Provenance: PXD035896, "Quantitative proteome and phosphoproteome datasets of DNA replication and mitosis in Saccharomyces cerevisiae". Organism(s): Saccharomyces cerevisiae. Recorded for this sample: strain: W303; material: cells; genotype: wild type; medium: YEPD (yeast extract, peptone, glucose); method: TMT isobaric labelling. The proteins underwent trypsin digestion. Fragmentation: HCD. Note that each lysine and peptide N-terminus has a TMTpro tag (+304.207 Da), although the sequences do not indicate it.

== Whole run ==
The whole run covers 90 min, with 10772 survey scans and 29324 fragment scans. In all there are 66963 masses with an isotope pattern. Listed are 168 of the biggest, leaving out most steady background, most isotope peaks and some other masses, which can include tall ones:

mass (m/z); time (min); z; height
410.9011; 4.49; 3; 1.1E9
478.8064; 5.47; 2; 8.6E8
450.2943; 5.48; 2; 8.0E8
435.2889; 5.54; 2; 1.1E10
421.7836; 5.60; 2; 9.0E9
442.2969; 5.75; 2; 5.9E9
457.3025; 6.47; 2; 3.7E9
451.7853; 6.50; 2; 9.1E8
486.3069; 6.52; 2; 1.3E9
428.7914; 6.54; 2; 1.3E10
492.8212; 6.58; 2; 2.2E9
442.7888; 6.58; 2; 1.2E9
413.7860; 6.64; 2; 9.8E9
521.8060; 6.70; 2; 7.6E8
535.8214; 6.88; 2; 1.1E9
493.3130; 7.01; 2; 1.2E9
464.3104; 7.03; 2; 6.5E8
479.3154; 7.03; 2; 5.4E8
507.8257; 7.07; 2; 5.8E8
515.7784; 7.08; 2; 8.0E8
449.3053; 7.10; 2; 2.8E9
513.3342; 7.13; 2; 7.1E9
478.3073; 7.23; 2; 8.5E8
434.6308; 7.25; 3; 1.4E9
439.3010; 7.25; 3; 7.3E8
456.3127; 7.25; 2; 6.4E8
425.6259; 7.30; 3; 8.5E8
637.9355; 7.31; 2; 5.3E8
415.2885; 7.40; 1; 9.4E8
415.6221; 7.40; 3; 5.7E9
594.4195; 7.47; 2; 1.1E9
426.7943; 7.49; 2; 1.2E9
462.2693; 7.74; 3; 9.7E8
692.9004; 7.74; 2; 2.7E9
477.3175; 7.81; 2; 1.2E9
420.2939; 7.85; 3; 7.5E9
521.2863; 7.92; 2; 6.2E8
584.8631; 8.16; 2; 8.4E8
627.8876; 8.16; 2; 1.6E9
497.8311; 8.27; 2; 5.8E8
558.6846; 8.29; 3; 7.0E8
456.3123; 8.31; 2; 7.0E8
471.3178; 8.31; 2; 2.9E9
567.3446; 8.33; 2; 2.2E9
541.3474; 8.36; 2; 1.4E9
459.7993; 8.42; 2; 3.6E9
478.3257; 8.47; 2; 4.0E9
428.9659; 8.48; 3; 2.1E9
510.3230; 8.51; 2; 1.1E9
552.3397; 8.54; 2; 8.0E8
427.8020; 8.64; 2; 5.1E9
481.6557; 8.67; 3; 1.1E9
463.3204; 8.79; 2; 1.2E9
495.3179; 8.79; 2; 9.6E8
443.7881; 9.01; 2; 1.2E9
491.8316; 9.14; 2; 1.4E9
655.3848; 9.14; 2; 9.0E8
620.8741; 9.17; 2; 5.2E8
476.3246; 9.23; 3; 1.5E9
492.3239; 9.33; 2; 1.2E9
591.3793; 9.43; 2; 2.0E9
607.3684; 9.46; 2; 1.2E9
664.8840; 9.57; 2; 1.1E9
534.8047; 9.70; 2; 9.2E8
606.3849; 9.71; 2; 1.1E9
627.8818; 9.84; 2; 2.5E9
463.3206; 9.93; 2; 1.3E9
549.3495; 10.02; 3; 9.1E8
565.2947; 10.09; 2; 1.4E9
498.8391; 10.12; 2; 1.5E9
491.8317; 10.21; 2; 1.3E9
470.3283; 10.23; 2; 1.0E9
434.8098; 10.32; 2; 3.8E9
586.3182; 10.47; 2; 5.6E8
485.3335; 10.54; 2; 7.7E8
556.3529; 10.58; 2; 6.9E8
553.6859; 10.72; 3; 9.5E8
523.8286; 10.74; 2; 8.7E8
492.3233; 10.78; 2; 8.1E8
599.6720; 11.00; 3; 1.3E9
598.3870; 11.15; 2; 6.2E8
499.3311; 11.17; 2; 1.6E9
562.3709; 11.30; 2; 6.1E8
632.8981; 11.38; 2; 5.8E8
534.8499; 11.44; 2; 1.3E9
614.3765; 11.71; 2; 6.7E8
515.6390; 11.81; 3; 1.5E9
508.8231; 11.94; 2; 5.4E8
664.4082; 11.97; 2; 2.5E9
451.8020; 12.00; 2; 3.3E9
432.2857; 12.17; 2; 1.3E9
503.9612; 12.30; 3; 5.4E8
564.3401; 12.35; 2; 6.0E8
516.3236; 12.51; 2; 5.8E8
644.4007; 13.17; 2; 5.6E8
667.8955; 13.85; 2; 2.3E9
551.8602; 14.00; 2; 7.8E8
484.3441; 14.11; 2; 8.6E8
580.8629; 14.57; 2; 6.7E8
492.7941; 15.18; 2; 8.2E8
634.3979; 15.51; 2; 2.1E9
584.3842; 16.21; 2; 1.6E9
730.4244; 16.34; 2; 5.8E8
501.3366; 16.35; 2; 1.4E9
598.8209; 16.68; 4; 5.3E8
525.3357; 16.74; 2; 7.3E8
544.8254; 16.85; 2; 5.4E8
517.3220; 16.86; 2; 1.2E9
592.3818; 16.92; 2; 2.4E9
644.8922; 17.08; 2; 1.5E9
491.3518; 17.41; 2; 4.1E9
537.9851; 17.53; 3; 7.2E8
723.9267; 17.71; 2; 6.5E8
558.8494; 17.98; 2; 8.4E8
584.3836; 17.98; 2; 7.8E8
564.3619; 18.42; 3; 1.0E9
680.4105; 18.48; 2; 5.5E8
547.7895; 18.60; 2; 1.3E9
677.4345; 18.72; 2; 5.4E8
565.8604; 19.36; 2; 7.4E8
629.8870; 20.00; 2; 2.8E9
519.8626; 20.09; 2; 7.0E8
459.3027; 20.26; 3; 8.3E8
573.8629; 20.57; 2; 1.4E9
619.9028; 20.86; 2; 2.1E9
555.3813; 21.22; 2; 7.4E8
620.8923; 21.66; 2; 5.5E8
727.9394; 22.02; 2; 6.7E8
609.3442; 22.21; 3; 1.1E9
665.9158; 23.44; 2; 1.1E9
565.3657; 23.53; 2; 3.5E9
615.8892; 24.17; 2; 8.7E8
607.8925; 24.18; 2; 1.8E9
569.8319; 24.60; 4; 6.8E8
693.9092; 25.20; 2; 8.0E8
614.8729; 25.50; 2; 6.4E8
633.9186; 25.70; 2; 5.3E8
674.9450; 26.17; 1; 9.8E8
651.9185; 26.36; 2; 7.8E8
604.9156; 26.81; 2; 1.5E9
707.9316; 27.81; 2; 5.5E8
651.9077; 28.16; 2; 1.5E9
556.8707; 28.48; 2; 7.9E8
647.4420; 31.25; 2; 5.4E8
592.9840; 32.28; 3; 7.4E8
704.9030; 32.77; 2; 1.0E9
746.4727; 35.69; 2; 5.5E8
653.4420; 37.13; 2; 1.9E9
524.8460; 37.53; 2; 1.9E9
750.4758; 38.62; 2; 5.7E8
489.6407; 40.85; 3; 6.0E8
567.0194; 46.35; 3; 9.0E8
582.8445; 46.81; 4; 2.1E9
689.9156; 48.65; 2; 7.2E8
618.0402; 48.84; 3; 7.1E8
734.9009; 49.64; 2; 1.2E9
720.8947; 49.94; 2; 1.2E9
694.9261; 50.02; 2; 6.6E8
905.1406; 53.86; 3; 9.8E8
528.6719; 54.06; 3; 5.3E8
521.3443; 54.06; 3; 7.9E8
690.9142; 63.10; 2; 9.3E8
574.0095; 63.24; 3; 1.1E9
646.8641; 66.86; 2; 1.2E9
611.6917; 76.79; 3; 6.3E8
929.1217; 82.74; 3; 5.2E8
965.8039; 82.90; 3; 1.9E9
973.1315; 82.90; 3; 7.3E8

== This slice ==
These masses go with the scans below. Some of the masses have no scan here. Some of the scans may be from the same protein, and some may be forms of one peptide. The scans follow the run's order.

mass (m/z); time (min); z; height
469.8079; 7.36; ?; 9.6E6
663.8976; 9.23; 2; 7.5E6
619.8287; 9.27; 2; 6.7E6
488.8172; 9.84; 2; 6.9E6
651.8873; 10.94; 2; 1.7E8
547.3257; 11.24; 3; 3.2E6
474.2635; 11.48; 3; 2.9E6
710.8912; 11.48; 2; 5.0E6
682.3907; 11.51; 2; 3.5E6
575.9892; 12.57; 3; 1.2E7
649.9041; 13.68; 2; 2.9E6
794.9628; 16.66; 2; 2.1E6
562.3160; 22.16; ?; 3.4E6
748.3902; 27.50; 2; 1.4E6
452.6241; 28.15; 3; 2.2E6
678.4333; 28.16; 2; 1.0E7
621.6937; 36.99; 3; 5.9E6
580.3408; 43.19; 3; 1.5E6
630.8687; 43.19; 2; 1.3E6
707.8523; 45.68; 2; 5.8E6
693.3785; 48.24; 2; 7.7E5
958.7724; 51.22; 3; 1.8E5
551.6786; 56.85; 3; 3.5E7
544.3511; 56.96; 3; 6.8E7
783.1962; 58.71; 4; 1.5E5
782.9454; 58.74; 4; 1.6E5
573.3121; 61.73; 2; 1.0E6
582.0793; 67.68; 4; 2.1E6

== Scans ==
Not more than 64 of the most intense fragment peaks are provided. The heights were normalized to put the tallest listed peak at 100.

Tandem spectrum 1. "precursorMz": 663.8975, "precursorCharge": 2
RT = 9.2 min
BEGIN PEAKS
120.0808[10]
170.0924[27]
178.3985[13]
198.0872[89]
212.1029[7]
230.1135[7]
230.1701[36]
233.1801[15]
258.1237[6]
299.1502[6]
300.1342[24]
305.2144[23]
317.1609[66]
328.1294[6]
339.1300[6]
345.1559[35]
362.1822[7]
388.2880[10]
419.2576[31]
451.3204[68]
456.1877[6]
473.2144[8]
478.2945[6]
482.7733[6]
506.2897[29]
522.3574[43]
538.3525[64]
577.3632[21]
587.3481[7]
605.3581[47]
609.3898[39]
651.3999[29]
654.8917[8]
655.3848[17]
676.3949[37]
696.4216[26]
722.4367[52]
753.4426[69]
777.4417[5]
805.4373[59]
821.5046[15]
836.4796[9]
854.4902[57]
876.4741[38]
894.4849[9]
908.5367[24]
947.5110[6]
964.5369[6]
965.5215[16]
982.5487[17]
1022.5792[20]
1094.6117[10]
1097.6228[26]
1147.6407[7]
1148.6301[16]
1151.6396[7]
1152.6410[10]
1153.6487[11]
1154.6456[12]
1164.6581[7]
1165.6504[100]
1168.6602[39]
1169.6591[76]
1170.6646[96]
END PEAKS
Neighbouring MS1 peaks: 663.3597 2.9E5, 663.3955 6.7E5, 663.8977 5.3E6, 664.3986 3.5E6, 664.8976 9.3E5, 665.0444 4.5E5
Peak annotations: y(1)+ (451.3204), y(2)+ (522.3574), y(3)+ (651.3999), y(4)+ (722.4367), y(5)+ (821.5046), y(6)+ (908.5367), b(1)+ (419.2576), b(2)+ (506.2897), b(3)+ (605.3581), b(4)+ (676.3949), b(5)+ (805.4373), b(6)+ (876.4741), b(3)-H2O+ (587.3481), a(2)+ (478.2945), a(3)+ (577.3632), a(5)+ (777.4417), parent-H2O++ (654.8917), parent-NH3++ (655.3848), cleaved tag (305.2144)
Rank 1: NSVAEAK
Chance of being right: 0.99
Source protein: Small ribosomal subunit protein eS24A (RPS24A, P0CX31)

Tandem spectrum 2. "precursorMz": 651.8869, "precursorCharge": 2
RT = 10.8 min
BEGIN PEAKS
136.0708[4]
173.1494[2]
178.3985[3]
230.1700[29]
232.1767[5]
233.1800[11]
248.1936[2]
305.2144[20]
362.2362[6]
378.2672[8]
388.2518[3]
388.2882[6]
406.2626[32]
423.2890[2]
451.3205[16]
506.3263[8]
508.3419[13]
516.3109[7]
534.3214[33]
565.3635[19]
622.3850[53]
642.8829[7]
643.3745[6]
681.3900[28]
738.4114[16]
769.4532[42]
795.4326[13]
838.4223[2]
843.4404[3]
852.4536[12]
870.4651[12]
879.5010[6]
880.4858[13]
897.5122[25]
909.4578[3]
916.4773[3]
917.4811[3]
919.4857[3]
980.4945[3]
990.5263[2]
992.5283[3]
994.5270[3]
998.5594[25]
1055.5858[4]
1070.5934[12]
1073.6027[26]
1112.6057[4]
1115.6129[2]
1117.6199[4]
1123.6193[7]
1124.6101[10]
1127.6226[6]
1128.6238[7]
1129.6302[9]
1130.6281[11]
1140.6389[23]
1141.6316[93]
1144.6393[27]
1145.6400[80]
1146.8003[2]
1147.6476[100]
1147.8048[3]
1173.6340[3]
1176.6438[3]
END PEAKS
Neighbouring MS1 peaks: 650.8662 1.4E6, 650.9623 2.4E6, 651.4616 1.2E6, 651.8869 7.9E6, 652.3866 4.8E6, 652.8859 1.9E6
Peak annotations: y(1)+ (451.3205), y(2)+ (508.3419), y(3)+ (565.3635), y(4)+ (622.3850), y(5)+ (769.4532), y(6)+ (897.5122), b(1)+ (406.2626), b(2)+ (534.3214), b(3)+ (681.3900), b(4)+ (738.4114), b(5)+ (795.4326), b(6)+ (852.4536), y(6)-NH3+ (880.4858), b(2)-H2O+ (516.3109), a(1)+ (378.2672), a(2)+ (506.3263), parent-H2O++ (642.8829), parent-NH3++ (643.3745), cleaved tag (305.2144)
Rank 1: TQFGGGK
Chance of being right: 0.99
Source protein: Small ribosomal subunit protein eS24A (RPS24A, P0CX31)

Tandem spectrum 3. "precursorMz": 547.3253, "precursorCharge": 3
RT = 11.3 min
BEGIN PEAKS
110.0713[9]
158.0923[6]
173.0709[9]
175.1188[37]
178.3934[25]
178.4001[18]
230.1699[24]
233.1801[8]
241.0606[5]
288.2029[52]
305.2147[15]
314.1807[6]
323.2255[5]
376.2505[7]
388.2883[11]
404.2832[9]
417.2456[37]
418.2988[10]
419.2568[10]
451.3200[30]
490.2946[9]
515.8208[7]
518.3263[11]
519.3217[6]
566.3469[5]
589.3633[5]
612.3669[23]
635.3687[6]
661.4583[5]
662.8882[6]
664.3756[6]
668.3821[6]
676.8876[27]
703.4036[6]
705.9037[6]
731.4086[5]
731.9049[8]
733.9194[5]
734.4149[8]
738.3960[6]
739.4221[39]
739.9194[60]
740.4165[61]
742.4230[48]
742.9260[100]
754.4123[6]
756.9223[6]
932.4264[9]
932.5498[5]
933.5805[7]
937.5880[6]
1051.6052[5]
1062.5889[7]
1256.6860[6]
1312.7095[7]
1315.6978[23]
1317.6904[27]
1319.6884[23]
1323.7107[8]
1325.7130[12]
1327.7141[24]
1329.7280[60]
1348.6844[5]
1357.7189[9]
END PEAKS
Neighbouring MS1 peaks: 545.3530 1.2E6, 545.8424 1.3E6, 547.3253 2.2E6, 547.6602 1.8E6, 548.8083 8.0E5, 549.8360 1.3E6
Peak annotations: y(1)+ (175.1188), y(2)+ (288.2029), y(3)+ (417.2456), y(6)+ (1051.6052), b(1)+ (376.2505), b(2)+ (490.2946), b(3)+ (589.3633), b(6)++ (612.3669), b(7)++ (676.8876), y(1)-NH3+ (158.0923), int SKD (635.3687), cleaved tag (305.2147)
Rank 1: ANVSKDELR
Chance of being right: 0.99
Source protein: Small ribosomal subunit protein eS24A (RPS24A, P0CX31)

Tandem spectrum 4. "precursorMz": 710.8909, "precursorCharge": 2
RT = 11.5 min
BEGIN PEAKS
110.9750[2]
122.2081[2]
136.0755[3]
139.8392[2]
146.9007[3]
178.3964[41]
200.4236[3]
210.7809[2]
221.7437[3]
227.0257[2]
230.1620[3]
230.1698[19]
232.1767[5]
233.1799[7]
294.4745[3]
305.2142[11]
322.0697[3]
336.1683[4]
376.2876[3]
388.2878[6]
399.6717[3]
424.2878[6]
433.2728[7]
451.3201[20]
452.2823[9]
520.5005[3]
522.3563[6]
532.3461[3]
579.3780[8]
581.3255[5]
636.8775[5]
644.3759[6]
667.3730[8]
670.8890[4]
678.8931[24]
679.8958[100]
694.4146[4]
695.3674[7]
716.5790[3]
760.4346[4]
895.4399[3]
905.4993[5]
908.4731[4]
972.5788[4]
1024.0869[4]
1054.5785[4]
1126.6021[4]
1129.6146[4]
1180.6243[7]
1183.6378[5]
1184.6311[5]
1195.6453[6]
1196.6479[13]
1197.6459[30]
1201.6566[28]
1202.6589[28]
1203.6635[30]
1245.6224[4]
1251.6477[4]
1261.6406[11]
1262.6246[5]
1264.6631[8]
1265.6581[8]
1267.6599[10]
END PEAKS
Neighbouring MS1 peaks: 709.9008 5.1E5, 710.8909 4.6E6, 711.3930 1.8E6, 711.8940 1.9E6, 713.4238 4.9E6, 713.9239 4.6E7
Peak annotations: y(1)+ (451.3201), y(2)+ (522.3563), y(3)+ (579.3780), b(1)+ (452.2823), b(2)+ (581.3255), b(3)+ (695.3674), y(6)-CH4SO+ (905.4993), a(1)+ (424.2878), a(3)+ (667.3730), parent-CH4SO++ (678.8931), cleaved tag (305.2142)
Rank 1: FENM[Oxidation]GAK
Chance of being right: 0.90
Source protein: Heat shock protein 60, mitochondrial (HSP60, P19882)

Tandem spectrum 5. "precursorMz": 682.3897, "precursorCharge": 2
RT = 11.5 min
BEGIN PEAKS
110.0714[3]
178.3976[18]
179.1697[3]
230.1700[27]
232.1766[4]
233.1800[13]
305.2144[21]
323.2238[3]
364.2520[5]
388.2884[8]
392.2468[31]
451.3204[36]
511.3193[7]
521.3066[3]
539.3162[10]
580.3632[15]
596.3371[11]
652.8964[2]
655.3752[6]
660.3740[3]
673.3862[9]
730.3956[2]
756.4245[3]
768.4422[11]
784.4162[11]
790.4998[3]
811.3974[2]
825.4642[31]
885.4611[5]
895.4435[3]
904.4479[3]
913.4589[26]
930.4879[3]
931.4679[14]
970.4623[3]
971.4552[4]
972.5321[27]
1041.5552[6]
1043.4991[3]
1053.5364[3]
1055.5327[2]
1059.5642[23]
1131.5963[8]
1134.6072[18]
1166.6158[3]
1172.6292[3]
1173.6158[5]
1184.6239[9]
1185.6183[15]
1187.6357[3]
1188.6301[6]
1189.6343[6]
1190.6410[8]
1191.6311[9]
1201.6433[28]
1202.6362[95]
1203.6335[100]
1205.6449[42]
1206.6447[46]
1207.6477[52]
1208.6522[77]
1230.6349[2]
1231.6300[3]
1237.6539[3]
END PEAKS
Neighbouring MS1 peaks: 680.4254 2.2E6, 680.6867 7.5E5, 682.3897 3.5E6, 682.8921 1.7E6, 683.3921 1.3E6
Peak annotations: y(1)+ (451.3204), y(2)+ (580.3632), y(4)+ (768.4422), y(5)+ (825.4642), y(6)+ (972.5321), b(1)+ (392.2468), b(2)+ (539.3162), b(3)+ (596.3371), b(5)+ (784.4162), b(6)+ (913.4589), b(2)-H2O+ (521.3066), b(6)-H2O+ (895.4435), a(1)+ (364.2520), a(2)+ (511.3193), a(5)+ (756.4245), a(6)+ (885.4611), parent-H2O++ (673.3862), cleaved tag (305.2144)
Rank 1: SFGSTEK
Chance of being right: 0.95
Source protein: Sorting nexin-3 (SNX3, Q08826)

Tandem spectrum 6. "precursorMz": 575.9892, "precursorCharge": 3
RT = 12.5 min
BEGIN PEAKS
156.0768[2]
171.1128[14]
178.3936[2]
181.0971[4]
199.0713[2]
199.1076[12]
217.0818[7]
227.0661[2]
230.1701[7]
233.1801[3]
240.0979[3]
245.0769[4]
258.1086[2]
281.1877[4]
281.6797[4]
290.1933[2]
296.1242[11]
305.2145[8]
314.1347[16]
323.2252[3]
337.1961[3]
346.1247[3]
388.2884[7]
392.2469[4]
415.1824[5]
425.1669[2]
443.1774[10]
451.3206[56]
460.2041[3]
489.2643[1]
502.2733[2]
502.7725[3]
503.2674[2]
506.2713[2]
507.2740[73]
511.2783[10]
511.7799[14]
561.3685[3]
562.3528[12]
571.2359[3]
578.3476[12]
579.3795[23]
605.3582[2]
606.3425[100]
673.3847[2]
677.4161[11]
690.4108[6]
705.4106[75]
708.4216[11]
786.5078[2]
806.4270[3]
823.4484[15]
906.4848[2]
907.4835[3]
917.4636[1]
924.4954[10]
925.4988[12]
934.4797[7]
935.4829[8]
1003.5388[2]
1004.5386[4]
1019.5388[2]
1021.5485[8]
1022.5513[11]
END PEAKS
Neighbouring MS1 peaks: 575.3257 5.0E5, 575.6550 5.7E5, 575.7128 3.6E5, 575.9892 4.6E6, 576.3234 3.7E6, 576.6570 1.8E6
Peak annotations: no assignments
Rank 1: unassigned

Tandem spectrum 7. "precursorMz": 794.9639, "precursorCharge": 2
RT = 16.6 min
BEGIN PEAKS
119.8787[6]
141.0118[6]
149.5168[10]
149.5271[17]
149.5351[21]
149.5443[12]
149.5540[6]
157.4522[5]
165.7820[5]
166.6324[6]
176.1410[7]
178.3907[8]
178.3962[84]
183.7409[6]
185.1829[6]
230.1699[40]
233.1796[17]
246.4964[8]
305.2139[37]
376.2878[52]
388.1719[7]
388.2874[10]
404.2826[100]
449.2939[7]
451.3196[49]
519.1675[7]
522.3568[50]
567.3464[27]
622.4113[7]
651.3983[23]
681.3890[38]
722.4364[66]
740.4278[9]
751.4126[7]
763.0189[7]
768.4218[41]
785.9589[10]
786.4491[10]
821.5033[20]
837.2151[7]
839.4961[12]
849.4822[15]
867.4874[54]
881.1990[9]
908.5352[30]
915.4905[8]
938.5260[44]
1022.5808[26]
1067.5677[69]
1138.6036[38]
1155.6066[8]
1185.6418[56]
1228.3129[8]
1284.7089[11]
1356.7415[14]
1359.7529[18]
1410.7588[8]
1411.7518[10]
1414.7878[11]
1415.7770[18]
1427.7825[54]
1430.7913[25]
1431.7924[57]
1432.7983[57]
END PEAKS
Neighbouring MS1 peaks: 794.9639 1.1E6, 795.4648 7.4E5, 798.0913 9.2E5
Against scan 1, the neutral mass is about 262.13 Da heavier. The peaks in common include that scan's y(1)+, y(2)+, y(3)+, y(4)+, y(5)+ and y(6)+. Moved by the same mass: scan 1's b(1)+ to 681.3890 (b(3)+ here), b(2)+ to 768.4218 (b(4)+ here), b(3)+ to 867.4874 (b(5)+ here), b(4)+ to 938.5260 (b(6)+ here), b(5)+ to 1067.5677 (b(7)+ here).
Peak annotations: y(1)+ (451.3196), y(2)+ (522.3568), y(3)+ (651.3983), y(4)+ (722.4364), y(5)+ (821.5033), y(6)+ (908.5352), y(7)+ (1022.5808), y(8)+ (1185.6418), b(1)+ (404.2826), b(2)+ (567.3464), b(3)+ (681.3890), b(4)+ (768.4218), b(5)+ (867.4874), b(6)+ (938.5260), b(7)+ (1067.5677), b(8)+ (1138.6036), b(5)-H2O+ (849.4822), a(1)+ (376.2878), a(4)+ (740.4278), a(5)+ (839.4961), parent-H2O++ (785.9589), parent-NH3++ (786.4491), cleaved tag (305.2139)
Rank 1: VYNSVAEAK
Chance of being right: 0.99
Source protein: Small ribosomal subunit protein eS24A (RPS24A, P0CX31)

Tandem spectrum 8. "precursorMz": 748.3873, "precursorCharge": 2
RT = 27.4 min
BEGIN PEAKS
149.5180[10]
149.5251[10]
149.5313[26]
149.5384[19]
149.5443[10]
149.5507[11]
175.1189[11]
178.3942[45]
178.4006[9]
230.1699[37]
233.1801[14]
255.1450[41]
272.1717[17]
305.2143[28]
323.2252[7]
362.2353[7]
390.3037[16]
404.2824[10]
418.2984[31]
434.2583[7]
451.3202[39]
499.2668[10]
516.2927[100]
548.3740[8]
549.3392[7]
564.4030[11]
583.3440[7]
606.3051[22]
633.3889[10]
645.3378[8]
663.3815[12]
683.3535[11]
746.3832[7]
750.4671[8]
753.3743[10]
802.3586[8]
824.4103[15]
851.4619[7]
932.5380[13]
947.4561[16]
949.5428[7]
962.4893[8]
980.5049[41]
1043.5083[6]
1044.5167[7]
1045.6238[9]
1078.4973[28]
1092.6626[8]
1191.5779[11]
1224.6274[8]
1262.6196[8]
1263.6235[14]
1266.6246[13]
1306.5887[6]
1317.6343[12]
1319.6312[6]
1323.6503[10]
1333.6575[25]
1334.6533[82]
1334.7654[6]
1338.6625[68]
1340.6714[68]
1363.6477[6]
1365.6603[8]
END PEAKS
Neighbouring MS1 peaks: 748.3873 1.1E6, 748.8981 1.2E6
Peak annotations: no assignments
Rank 1: unknown

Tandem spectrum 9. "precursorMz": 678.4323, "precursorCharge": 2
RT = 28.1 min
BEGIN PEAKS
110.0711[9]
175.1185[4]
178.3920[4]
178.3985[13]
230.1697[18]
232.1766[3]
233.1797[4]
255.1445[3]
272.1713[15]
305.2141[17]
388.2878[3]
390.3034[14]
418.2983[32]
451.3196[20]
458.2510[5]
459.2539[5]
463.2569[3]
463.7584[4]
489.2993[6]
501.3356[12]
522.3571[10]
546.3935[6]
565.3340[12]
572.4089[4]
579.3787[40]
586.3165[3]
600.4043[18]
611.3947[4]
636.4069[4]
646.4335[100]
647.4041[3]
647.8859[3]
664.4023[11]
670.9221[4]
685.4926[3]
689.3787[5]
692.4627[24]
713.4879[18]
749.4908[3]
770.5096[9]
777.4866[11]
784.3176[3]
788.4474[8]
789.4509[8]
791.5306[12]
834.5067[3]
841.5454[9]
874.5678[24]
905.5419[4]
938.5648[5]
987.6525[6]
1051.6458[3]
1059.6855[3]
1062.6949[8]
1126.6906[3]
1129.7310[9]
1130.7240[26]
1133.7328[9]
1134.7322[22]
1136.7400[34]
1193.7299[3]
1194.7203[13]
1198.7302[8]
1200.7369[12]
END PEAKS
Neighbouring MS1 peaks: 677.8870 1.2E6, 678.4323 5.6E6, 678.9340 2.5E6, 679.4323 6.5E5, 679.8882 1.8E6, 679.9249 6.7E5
Peak annotations: y(1)+ (451.3196), y(2)+ (522.3571), y(3)+ (579.3787), y(4)+ (692.4627), y(5)+ (791.5306), y(6)+ (938.5648), b(1)+ (418.2983), b(2)+ (565.3340), b(3)+ (664.4023), b(4)+ (777.4866), b(5)+ (834.5067), b(6)+ (905.5419), y(6)-CH4SO+ (874.5678), b(2)-CH4SO+ (501.3356), b(3)-CH4SO+ (600.4043), b(4)-CH4SO+ (713.4879), b(5)-CH4SO+ (770.5096), b(6)-CH4SO+ (841.5454), a(1)+ (390.3034), a(3)+ (636.4069), a(4)+ (749.4908), parent-CH4SO++ (646.4335), cleaved tag (305.2141)
Rank 1: LM[Oxidation]VIGAK
Chance of being right: 0.99
Source protein: Large ribosomal subunit protein uL10m (MRPL11, P36521)

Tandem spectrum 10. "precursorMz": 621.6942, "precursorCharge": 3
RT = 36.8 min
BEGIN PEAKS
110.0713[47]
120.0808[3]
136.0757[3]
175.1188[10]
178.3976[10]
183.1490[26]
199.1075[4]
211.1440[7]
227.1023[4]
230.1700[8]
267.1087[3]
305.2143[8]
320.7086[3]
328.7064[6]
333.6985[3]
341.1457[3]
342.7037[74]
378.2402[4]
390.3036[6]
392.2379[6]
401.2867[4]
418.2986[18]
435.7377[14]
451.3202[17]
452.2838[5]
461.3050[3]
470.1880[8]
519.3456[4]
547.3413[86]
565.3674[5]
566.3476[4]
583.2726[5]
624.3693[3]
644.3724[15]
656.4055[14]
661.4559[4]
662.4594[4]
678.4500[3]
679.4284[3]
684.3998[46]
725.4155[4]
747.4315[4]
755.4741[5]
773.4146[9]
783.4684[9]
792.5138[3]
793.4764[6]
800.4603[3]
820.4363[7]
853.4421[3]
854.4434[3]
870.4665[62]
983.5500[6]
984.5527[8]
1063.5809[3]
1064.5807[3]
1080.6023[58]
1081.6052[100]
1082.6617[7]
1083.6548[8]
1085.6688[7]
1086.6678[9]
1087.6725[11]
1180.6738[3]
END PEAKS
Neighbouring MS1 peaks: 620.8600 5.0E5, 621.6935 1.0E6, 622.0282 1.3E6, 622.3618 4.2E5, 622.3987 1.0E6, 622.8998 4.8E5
Peak annotations: y(1)+ (175.1188), y(3)+ (401.2867), y(5)+ (644.3724), y(6)+ (773.4146), y(7)+ (870.4665), y(7)++ (435.7377), y(8)+ (983.5500), y(9)+ (1080.6023), b(1)+ (418.2986), b(2)+ (547.3413), b(3)+ (684.3998), b(3)++ (342.7037), b(4)+ (783.4684), b(4)++ (392.2379), y(7)-NH3+ (853.4421), y(9)-NH3+ (1063.5809), b(3)-H2O++ (333.6985), a(1)+ (390.3036), a(2)+ (519.3456), a(3)+ (656.4055), a(4)+ (755.4741), int PL-CO (183.1490), int PE-CO (199.1075), int PL (211.1440), int PE (227.1023), int EH (267.1087), int PEN (341.1457), int PENE (470.1880), int PENEI (583.2726), immonium H (110.0713), cleaved tag (305.2143), y(7)-NH3+ isotope (854.4434), y(9)-NH3+ isotope (1064.5807)
Rank 1: IEHVPLPENEIIR
Chance of being right: 0.99
Source protein: Large ribosomal subunit protein mL61 (MRP49, P32388)

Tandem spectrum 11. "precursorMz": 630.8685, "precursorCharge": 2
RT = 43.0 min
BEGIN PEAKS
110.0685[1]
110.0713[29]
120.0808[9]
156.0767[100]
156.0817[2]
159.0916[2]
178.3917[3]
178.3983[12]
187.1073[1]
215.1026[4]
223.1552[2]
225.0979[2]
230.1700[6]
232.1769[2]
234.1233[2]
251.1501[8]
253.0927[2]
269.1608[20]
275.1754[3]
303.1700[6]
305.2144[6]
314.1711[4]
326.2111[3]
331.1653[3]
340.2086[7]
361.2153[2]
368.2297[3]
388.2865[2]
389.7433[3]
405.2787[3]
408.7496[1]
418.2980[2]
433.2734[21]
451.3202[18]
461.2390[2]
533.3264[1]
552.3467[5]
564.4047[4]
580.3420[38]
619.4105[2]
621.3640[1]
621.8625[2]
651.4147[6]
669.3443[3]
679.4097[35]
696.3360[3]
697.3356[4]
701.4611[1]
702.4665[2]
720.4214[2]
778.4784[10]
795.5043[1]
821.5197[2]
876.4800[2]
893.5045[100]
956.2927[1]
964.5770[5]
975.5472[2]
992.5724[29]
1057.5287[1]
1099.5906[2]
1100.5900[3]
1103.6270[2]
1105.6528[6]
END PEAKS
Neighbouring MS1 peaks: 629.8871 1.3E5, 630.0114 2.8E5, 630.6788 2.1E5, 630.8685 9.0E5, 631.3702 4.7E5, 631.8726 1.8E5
Peak annotations: y(1)+ (156.0767), y(2)+ (269.1608), y(3)+ (368.2297), b(1)+ (433.2734), b(2)+ (580.3420), b(3)+ (679.4097), b(4)+ (778.4784), b(5)+ (893.5045), b(6)+ (992.5724), b(7)+ (1105.6528), y(2)-H2O+ (251.1501), b(5)-NH3+ (876.4800), b(6)-NH3+ (975.5472), a(1)+ (405.2787), a(2)+ (552.3467), a(3)+ (651.4147), a(6)+ (964.5770), parent-H2O++ (621.8625), int VD-CO (187.1073), int VD (215.1026), int VVD (314.1711), int FVVD (461.2390), immonium H (110.0713), immonium F (120.0808), cleaved tag (305.2144)
Rank 1: QFVVDVLH
Chance of being right: 0.99
Source protein: Small ribosomal subunit protein eS24A (RPS24A, P0CX31)

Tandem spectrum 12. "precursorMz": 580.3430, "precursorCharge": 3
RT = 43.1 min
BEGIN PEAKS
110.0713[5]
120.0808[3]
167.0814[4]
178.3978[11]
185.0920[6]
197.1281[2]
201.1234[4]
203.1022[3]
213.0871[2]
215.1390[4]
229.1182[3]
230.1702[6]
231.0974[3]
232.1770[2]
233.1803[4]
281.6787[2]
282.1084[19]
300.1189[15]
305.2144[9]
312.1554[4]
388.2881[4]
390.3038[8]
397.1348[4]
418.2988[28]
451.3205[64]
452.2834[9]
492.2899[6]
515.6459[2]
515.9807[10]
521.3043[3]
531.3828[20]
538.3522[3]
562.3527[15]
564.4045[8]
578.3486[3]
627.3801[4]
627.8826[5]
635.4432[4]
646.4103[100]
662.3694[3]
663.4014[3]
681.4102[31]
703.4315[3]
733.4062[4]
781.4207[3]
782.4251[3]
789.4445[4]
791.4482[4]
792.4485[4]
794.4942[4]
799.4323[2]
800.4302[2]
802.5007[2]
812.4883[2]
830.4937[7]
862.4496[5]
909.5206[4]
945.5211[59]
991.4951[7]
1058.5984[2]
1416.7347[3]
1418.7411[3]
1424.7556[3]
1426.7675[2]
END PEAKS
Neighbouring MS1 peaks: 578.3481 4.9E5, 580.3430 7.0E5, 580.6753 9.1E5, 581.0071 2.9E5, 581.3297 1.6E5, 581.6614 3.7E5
Peak annotations: y(1)+ (451.3205), y(3)+ (681.4102), y(4)+ (794.4942), y(5)+ (909.5206), b(1)+ (418.2988), b(2)+ (531.3828), b(3)+ (646.4103), b(5)+ (830.4937), b(6)+ (945.5211), b(7)+ (1058.5984), y(2)-H2O+ (562.3527), y(2)-H2O++ (281.6787), y(3)-H2O+ (663.4014), b(5)-H2O+ (812.4883), a(1)+ (390.3038), a(5)+ (802.5007), int PS-H2O (167.0814), int PS (185.0920), int LT-H2O (197.1281), int ID-CO (201.1234), int TE-CO (203.1022), int DP (213.0871), int LT (215.1390), int ID (229.1182), int TE (231.0974), int DPS-H2O (282.1084), int DPS (300.1189), cleaved tag (305.2144)
Rank 1: IIDPSDLTEK
Chance of being right: 0.99
Source protein: Guanine nucleotide-exchange factor SEC12 (SEC12, P11655)

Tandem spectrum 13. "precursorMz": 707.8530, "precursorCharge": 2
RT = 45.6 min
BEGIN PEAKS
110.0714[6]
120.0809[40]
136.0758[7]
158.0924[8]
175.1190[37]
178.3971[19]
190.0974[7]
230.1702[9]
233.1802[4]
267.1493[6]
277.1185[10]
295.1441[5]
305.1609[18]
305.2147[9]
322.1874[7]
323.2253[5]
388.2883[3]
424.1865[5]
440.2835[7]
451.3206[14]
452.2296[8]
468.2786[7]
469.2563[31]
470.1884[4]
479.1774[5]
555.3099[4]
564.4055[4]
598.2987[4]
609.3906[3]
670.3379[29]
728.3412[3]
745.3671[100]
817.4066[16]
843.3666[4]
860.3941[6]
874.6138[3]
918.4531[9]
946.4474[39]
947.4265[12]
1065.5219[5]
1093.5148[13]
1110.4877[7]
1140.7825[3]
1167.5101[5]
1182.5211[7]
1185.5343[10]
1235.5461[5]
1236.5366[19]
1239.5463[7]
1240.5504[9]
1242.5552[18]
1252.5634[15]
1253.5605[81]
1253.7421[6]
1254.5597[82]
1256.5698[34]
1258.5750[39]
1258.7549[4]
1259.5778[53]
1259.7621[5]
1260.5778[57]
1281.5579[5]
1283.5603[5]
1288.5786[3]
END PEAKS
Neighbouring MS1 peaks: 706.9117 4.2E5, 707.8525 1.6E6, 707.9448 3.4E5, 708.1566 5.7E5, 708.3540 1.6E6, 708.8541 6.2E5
Peak annotations: y(1)+ (175.1190), y(2)+ (322.1874), y(3)+ (469.2563), y(4)+ (598.2987), y(5)+ (745.3671), y(6)+ (860.3941), y(7)+ (947.4265), b(1)+ (468.2786), b(2)+ (555.3099), b(3)+ (670.3379), b(4)+ (817.4066), b(5)+ (946.4474), b(6)+ (1093.5148), y(1)-NH3+ (158.0924), y(2)-NH3+ (305.1609), y(3)-NH3+ (452.2296), y(5)-NH3+ (728.3412), y(6)-NH3+ (843.3666), a(1)+ (440.2835), a(5)+ (918.4531), a(6)+ (1065.5219), int FEF (424.1865), int SDFE (479.1774), immonium F (120.0809), immonium Y (136.0758), cleaved tag (305.2147)
Rank 1: YSDFEFFR
Chance of being right: 0.99
Source protein: Sorting nexin-3 (SNX3, Q08826)

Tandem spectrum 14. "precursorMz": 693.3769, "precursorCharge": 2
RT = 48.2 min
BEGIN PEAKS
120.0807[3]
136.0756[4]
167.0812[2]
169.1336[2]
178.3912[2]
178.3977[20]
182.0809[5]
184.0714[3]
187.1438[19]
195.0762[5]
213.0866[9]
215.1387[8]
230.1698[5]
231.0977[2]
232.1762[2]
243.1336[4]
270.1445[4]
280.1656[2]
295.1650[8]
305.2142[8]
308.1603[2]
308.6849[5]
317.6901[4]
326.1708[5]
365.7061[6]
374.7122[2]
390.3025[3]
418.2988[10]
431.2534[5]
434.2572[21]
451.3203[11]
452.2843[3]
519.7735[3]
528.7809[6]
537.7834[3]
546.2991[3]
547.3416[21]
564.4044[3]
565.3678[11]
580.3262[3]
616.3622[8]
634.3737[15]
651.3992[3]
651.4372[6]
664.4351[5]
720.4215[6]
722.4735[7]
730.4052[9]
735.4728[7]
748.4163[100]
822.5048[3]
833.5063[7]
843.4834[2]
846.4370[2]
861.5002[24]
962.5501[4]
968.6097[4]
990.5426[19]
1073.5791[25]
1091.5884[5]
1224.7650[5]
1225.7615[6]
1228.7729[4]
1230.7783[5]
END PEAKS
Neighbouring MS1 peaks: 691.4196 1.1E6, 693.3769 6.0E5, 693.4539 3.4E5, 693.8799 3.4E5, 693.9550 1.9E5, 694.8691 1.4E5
Peak annotations: y(1)+ (182.0809), y(2)+ (295.1650), b(1)+ (434.2572), b(2)+ (547.3416), b(3)+ (634.3737), b(4)+ (748.4163), b(5)+ (861.5002), b(6)+ (990.5426), b(7)+ (1091.5884), b(3)-H2O+ (616.3622), b(4)-H2O+ (730.4052), b(5)-H2O+ (843.4834), b(7)-H2O+ (1073.5791), a(4)+ (720.4215), a(5)+ (833.5063), a(6)+ (962.5501), int TL-CO (187.1438), int ET-H2O (213.0866), int TL (215.1387), int ET (231.0977), int LE (243.1336), immonium Y (136.0756), cleaved tag (305.2142)
Rank 1: ELSNLETLY
Chance of being right: 0.99
Source protein: DNA-directed RNA polymerase II subunit RPB4 (RPB4, P20433)

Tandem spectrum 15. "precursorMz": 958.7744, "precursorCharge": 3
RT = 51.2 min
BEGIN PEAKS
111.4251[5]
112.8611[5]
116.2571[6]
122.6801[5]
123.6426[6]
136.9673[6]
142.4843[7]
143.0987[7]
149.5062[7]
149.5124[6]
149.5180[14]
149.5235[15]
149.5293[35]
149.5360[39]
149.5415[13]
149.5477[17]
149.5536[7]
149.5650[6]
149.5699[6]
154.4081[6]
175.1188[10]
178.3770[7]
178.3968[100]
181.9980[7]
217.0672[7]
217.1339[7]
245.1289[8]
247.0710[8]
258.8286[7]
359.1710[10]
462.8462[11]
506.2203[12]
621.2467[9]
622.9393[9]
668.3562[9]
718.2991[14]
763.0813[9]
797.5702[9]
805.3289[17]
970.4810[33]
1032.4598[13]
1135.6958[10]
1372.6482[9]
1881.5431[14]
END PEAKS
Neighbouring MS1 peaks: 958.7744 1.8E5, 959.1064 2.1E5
Peak annotations: y(1)+ (175.1188), y(4)+ (506.2203), y(5)+ (621.2467), y(6)+ (718.2991), y(7)+ (805.3289), y(9)+ (1032.4598), b(3)+ (668.3562), b(6)+ (970.4810), int NPF (359.1710)
Rank 1: FTDSTNPFNYTSYNLSPDSEDR
Chance of being right: 0.90
Source protein: Chitin synthase 3 complex protein CSI2 (CSI2, Q08054)

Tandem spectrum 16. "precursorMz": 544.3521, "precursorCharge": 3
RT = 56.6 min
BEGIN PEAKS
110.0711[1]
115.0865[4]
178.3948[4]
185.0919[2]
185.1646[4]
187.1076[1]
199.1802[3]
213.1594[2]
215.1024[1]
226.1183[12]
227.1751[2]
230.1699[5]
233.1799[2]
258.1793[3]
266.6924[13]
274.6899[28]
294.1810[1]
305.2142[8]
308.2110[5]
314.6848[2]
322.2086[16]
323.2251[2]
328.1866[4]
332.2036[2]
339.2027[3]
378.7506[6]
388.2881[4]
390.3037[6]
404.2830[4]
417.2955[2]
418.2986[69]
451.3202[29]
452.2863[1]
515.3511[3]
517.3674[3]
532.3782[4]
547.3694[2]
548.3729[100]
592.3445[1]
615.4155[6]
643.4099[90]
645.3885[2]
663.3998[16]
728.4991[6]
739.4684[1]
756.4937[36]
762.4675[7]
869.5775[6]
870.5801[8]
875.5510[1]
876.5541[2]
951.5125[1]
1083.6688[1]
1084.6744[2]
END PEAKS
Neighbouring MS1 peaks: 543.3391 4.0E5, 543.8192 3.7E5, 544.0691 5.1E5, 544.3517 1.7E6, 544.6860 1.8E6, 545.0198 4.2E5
Peak annotations: y(1)+ (451.3202), y(2)+ (548.3729), y(2)++ (274.6899), y(3)+ (663.3998), y(3)++ (332.2036), y(4)+ (762.4675), y(5)+ (875.5510), b(1)+ (418.2986), b(2)+ (515.3511), b(3)+ (643.4099), b(4)+ (756.4937), b(5)+ (869.5775), b(7)+ (1083.6688), y(3)-H2O+ (645.3885), b(4)-NH3+ (739.4684), a(1)+ (390.3037), a(3)+ (615.4155), a(4)+ (728.4991), int LV-CO (185.1646), int VD-CO (187.1076), int IL-CO (199.1802), int LV (213.1594), int VD (215.1024), int PQ (226.1183), int IL (227.1751), int LVD (328.1866), int PQI (339.2027), int PQIL (452.2863), cleaved tag (305.2142)
Rank 1: LPQILVDPK
Chance of being right: 0.99
Source protein: Large ribosomal subunit protein mL61 (MRP49, P32388)

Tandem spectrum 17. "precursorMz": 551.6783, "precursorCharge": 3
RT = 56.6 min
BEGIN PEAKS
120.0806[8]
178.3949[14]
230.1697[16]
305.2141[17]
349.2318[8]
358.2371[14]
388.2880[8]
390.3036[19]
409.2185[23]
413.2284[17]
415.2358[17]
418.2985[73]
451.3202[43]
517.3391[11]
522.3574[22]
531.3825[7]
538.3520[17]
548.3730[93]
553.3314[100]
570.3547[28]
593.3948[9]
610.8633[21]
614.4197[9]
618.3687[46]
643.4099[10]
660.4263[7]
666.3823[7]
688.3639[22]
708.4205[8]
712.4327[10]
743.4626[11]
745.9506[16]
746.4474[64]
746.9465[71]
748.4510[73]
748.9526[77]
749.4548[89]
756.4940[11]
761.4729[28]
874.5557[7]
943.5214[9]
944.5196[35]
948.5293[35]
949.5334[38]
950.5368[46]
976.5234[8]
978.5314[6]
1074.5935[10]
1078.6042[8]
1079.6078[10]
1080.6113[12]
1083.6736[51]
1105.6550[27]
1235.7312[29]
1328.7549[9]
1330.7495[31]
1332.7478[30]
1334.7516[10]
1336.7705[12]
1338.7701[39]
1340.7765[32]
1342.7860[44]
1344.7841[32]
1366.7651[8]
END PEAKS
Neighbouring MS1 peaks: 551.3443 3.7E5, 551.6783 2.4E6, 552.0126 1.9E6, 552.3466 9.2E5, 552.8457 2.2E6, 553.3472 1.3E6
Against scan 16, the neutral mass is about 21.98 Da heavier. Recurring here: that scan's b(1)+, b(3)+, b(4)+, y(1)+ and y(2)+. Shifted by that mass: that scan's b(7)+ to 1105.6550.
Peak annotations: y(1)+ (451.3202), y(2)+ (548.3730), y(8)+ (1235.7312), y(8)++ (618.3687), b(1)+ (418.2985), b(3)+ (643.4099), b(4)+ (756.4940), b(7)+ (1105.6550), a(1)+ (390.3036), int PQILVD[Cation:Na] (688.3639), cleaved tag (305.2141)
Rank 1: LPQILVDPK and a sodium ion in place of a proton (+21.982 Da), position not fixed by the fragments
Chance of being right: 0.90
Source protein: Large ribosomal subunit protein mL61 (MRP49, P32388)

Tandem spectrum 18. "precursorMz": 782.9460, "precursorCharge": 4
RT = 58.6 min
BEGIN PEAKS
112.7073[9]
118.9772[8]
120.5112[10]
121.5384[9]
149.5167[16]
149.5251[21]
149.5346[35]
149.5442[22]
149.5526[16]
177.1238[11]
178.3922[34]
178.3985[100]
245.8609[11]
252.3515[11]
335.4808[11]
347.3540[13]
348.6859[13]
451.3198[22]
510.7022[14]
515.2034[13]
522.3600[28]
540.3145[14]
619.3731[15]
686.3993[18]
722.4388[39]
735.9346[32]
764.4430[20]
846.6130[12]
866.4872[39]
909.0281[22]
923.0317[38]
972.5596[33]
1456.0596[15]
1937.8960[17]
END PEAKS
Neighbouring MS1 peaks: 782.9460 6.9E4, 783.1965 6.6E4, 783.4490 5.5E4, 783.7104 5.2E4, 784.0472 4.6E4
Relative to scan 7, the neutral mass is about 1539.84 Da heavier. Shared peaks include scan 7's y(1)+, y(2)+ and y(4)+.
Peak annotations: y(1)+ (451.3198), y(2)+ (522.3600), y(4)+ (722.4388), b(8)++ (686.3993), b(9)++ (735.9346), b(10)++ (764.4430), b(12)++ (866.4872), b(13)++ (923.0317), b(14)++ (972.5596)
Rank 1: TQFGGGKSVGFGLVYNSVAEAK
Chance of being right: 0.90
Source protein: Small ribosomal subunit protein eS24A (RPS24A, P0CX31)

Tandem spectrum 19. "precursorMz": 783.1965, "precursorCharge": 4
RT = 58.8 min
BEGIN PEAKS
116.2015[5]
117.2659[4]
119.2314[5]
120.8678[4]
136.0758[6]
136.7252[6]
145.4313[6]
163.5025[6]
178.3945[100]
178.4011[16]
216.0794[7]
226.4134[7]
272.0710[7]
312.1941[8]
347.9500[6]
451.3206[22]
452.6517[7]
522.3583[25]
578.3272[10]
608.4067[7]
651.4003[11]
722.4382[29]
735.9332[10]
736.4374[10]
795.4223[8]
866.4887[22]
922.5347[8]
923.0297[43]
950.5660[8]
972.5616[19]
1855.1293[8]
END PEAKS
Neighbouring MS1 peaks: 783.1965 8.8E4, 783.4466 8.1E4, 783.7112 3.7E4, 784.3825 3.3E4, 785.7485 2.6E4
Peak annotations: y(1)+ (451.3206), y(2)+ (522.3583), y(3)+ (651.4003), y(4)+ (722.4382), b(9)++ (735.9332), b(12)++ (866.4887), b(13)++ (923.0297), b(14)++ (972.5616), immonium Y (136.0758), b(9)++ isotope (736.4374)
Rank 1: TQFGGGKSVGFGLVYNSVAEAK at M+1
Chance of being right: 0.90
Source protein: Small ribosomal subunit protein eS24A (RPS24A, P0CX31)

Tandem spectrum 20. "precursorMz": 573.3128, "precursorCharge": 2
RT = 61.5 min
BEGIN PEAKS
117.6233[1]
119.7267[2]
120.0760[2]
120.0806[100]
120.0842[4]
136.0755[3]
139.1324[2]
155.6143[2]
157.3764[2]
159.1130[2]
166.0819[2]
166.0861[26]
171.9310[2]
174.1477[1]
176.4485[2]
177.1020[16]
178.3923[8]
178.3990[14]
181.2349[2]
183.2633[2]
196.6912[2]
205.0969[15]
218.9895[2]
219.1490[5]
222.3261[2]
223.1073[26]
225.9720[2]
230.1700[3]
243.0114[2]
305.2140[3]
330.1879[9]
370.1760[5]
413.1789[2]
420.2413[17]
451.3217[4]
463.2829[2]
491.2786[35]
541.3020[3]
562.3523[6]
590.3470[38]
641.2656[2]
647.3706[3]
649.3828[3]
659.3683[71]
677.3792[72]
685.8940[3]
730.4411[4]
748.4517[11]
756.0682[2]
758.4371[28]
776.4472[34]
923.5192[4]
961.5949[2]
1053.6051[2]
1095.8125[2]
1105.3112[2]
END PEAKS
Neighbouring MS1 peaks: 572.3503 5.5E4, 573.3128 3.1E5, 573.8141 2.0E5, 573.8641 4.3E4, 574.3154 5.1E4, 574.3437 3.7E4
Peak annotations: y(1)+ (166.0861), y(2)+ (223.1073), y(3)+ (370.1760), b(1)+ (420.2413), b(2)+ (491.2786), b(3)+ (590.3470), b(4)+ (677.3792), b(5)+ (776.4472), b(6)+ (923.5192), y(2)-H2O+ (205.0969), b(4)-H2O+ (659.3683), b(5)-H2O+ (758.4371), a(2)+ (463.2829), a(3)+ (562.3523), a(4)+ (649.3828), a(5)+ (748.4517), immonium F (120.0806), cleaved tag (305.2140)
Rank 1: DAVSVFGF
Chance of being right: 0.99
Source protein: Small ribosomal subunit protein eS24A (RPS24A, P0CX31)

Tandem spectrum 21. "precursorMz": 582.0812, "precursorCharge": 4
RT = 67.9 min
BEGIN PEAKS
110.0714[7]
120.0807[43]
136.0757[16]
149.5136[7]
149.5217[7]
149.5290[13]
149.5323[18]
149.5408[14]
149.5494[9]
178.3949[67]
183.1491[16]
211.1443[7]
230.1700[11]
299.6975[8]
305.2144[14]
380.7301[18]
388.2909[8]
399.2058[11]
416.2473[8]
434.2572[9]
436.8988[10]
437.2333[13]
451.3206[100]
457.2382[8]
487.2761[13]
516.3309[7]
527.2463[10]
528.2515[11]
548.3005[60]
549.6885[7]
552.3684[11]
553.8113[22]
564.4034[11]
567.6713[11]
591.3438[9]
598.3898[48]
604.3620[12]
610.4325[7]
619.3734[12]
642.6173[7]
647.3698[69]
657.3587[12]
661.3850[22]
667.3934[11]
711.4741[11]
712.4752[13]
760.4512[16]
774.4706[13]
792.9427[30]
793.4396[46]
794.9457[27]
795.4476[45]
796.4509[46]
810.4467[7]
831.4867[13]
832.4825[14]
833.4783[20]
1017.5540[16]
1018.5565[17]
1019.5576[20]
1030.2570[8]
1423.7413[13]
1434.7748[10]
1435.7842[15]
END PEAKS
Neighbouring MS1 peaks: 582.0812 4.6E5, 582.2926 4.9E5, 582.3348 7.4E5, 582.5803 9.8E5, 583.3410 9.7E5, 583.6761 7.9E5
Peak annotations: y(1)+ (451.3206), y(2)+ (598.3898), y(2)++ (299.6975), y(3)+ (711.4741), b(1)+ (434.2572), b(2)+ (548.3005), b(3)+ (647.3698), b(4)+ (760.4512), b(5)+ (831.4867), b(7)+ (1017.5540), a(3)+ (619.3734), int PLSND (527.2463), immonium F (120.0807), cleaved tag (305.2144), b(7)+ isotope (1018.5565), b(7)+ 2nd isotope (1019.5576)
Rank 1: ENVLAADPLSNDALFK
Chance of being right: 0.99
Source protein: Ribosome biogenesis protein BRX1 (BRX1, Q08235)

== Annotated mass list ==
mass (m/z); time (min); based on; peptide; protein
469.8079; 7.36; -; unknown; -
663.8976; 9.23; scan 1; NSVAEAK; RPS24A
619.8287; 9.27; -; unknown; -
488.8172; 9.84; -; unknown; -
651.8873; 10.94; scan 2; TQFGGGK; RPS24A
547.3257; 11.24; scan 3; ANVSKDELR; RPS24A
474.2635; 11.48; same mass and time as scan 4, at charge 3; FENM[Oxidation]GAK; HSP60
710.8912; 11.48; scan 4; FENM[Oxidation]GAK; HSP60
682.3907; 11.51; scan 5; SFGSTEK; SNX3
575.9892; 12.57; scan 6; unknown; -
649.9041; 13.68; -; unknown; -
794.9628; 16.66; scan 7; VYNSVAEAK; RPS24A
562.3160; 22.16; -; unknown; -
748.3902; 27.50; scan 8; unknown; -
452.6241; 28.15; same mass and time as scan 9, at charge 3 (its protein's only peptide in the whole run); LM[Oxidation]VIGAK; MRPL11 (rests on one peptide)
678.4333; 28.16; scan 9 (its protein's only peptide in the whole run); LM[Oxidation]VIGAK; MRPL11 (rests on one peptide)
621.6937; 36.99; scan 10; IEHVPLPENEIIR; MRP49
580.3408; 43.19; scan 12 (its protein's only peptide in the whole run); IIDPSDLTEK; SEC12 (rests on one peptide)
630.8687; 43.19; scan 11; QFVVDVLH; RPS24A
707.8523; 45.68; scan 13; YSDFEFFR; SNX3
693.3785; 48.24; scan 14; ELSNLETLY; RPB4
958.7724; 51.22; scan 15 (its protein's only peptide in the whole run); FTDSTNPFNYTSYNLSPDSEDR; CSI2 (rests on one peptide)
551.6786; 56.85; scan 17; LPQILVDPK, carrying a sodium ion in place of a proton (+21.982 Da) at an undetermined site; MRP49
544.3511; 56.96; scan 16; LPQILVDPK; MRP49
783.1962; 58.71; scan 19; TQFGGGKSVGFGLVYNSVAEAK at M+1; RPS24A
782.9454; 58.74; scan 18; TQFGGGKSVGFGLVYNSVAEAK; RPS24A
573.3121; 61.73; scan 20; DAVSVFGF; RPS24A
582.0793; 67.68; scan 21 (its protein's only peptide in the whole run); ENVLAADPLSNDALFK; BRX1 (rests on one peptide)

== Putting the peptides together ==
- Scans 1, 2, 3, 7, 11, 18, 19 and 20: 7 peptides of Small ribosomal subunit protein eS24A (RPS24A, P0CX31). These scans cover residues 22-29, 33-41, 53-60 and 62-83 of its 135 residues.
- Scans 5 and 13: 2 peptides of Sorting nexin-3 (SNX3, Q08826). These scans cover residues 7-13 and 82-89 of its 162 residues.
- Scans 10, 16 and 17: 2 peptides of Large ribosomal subunit protein mL61 (MRP49, P32388). These scans cover residues 20-28 and 117-129 of its 137 residues.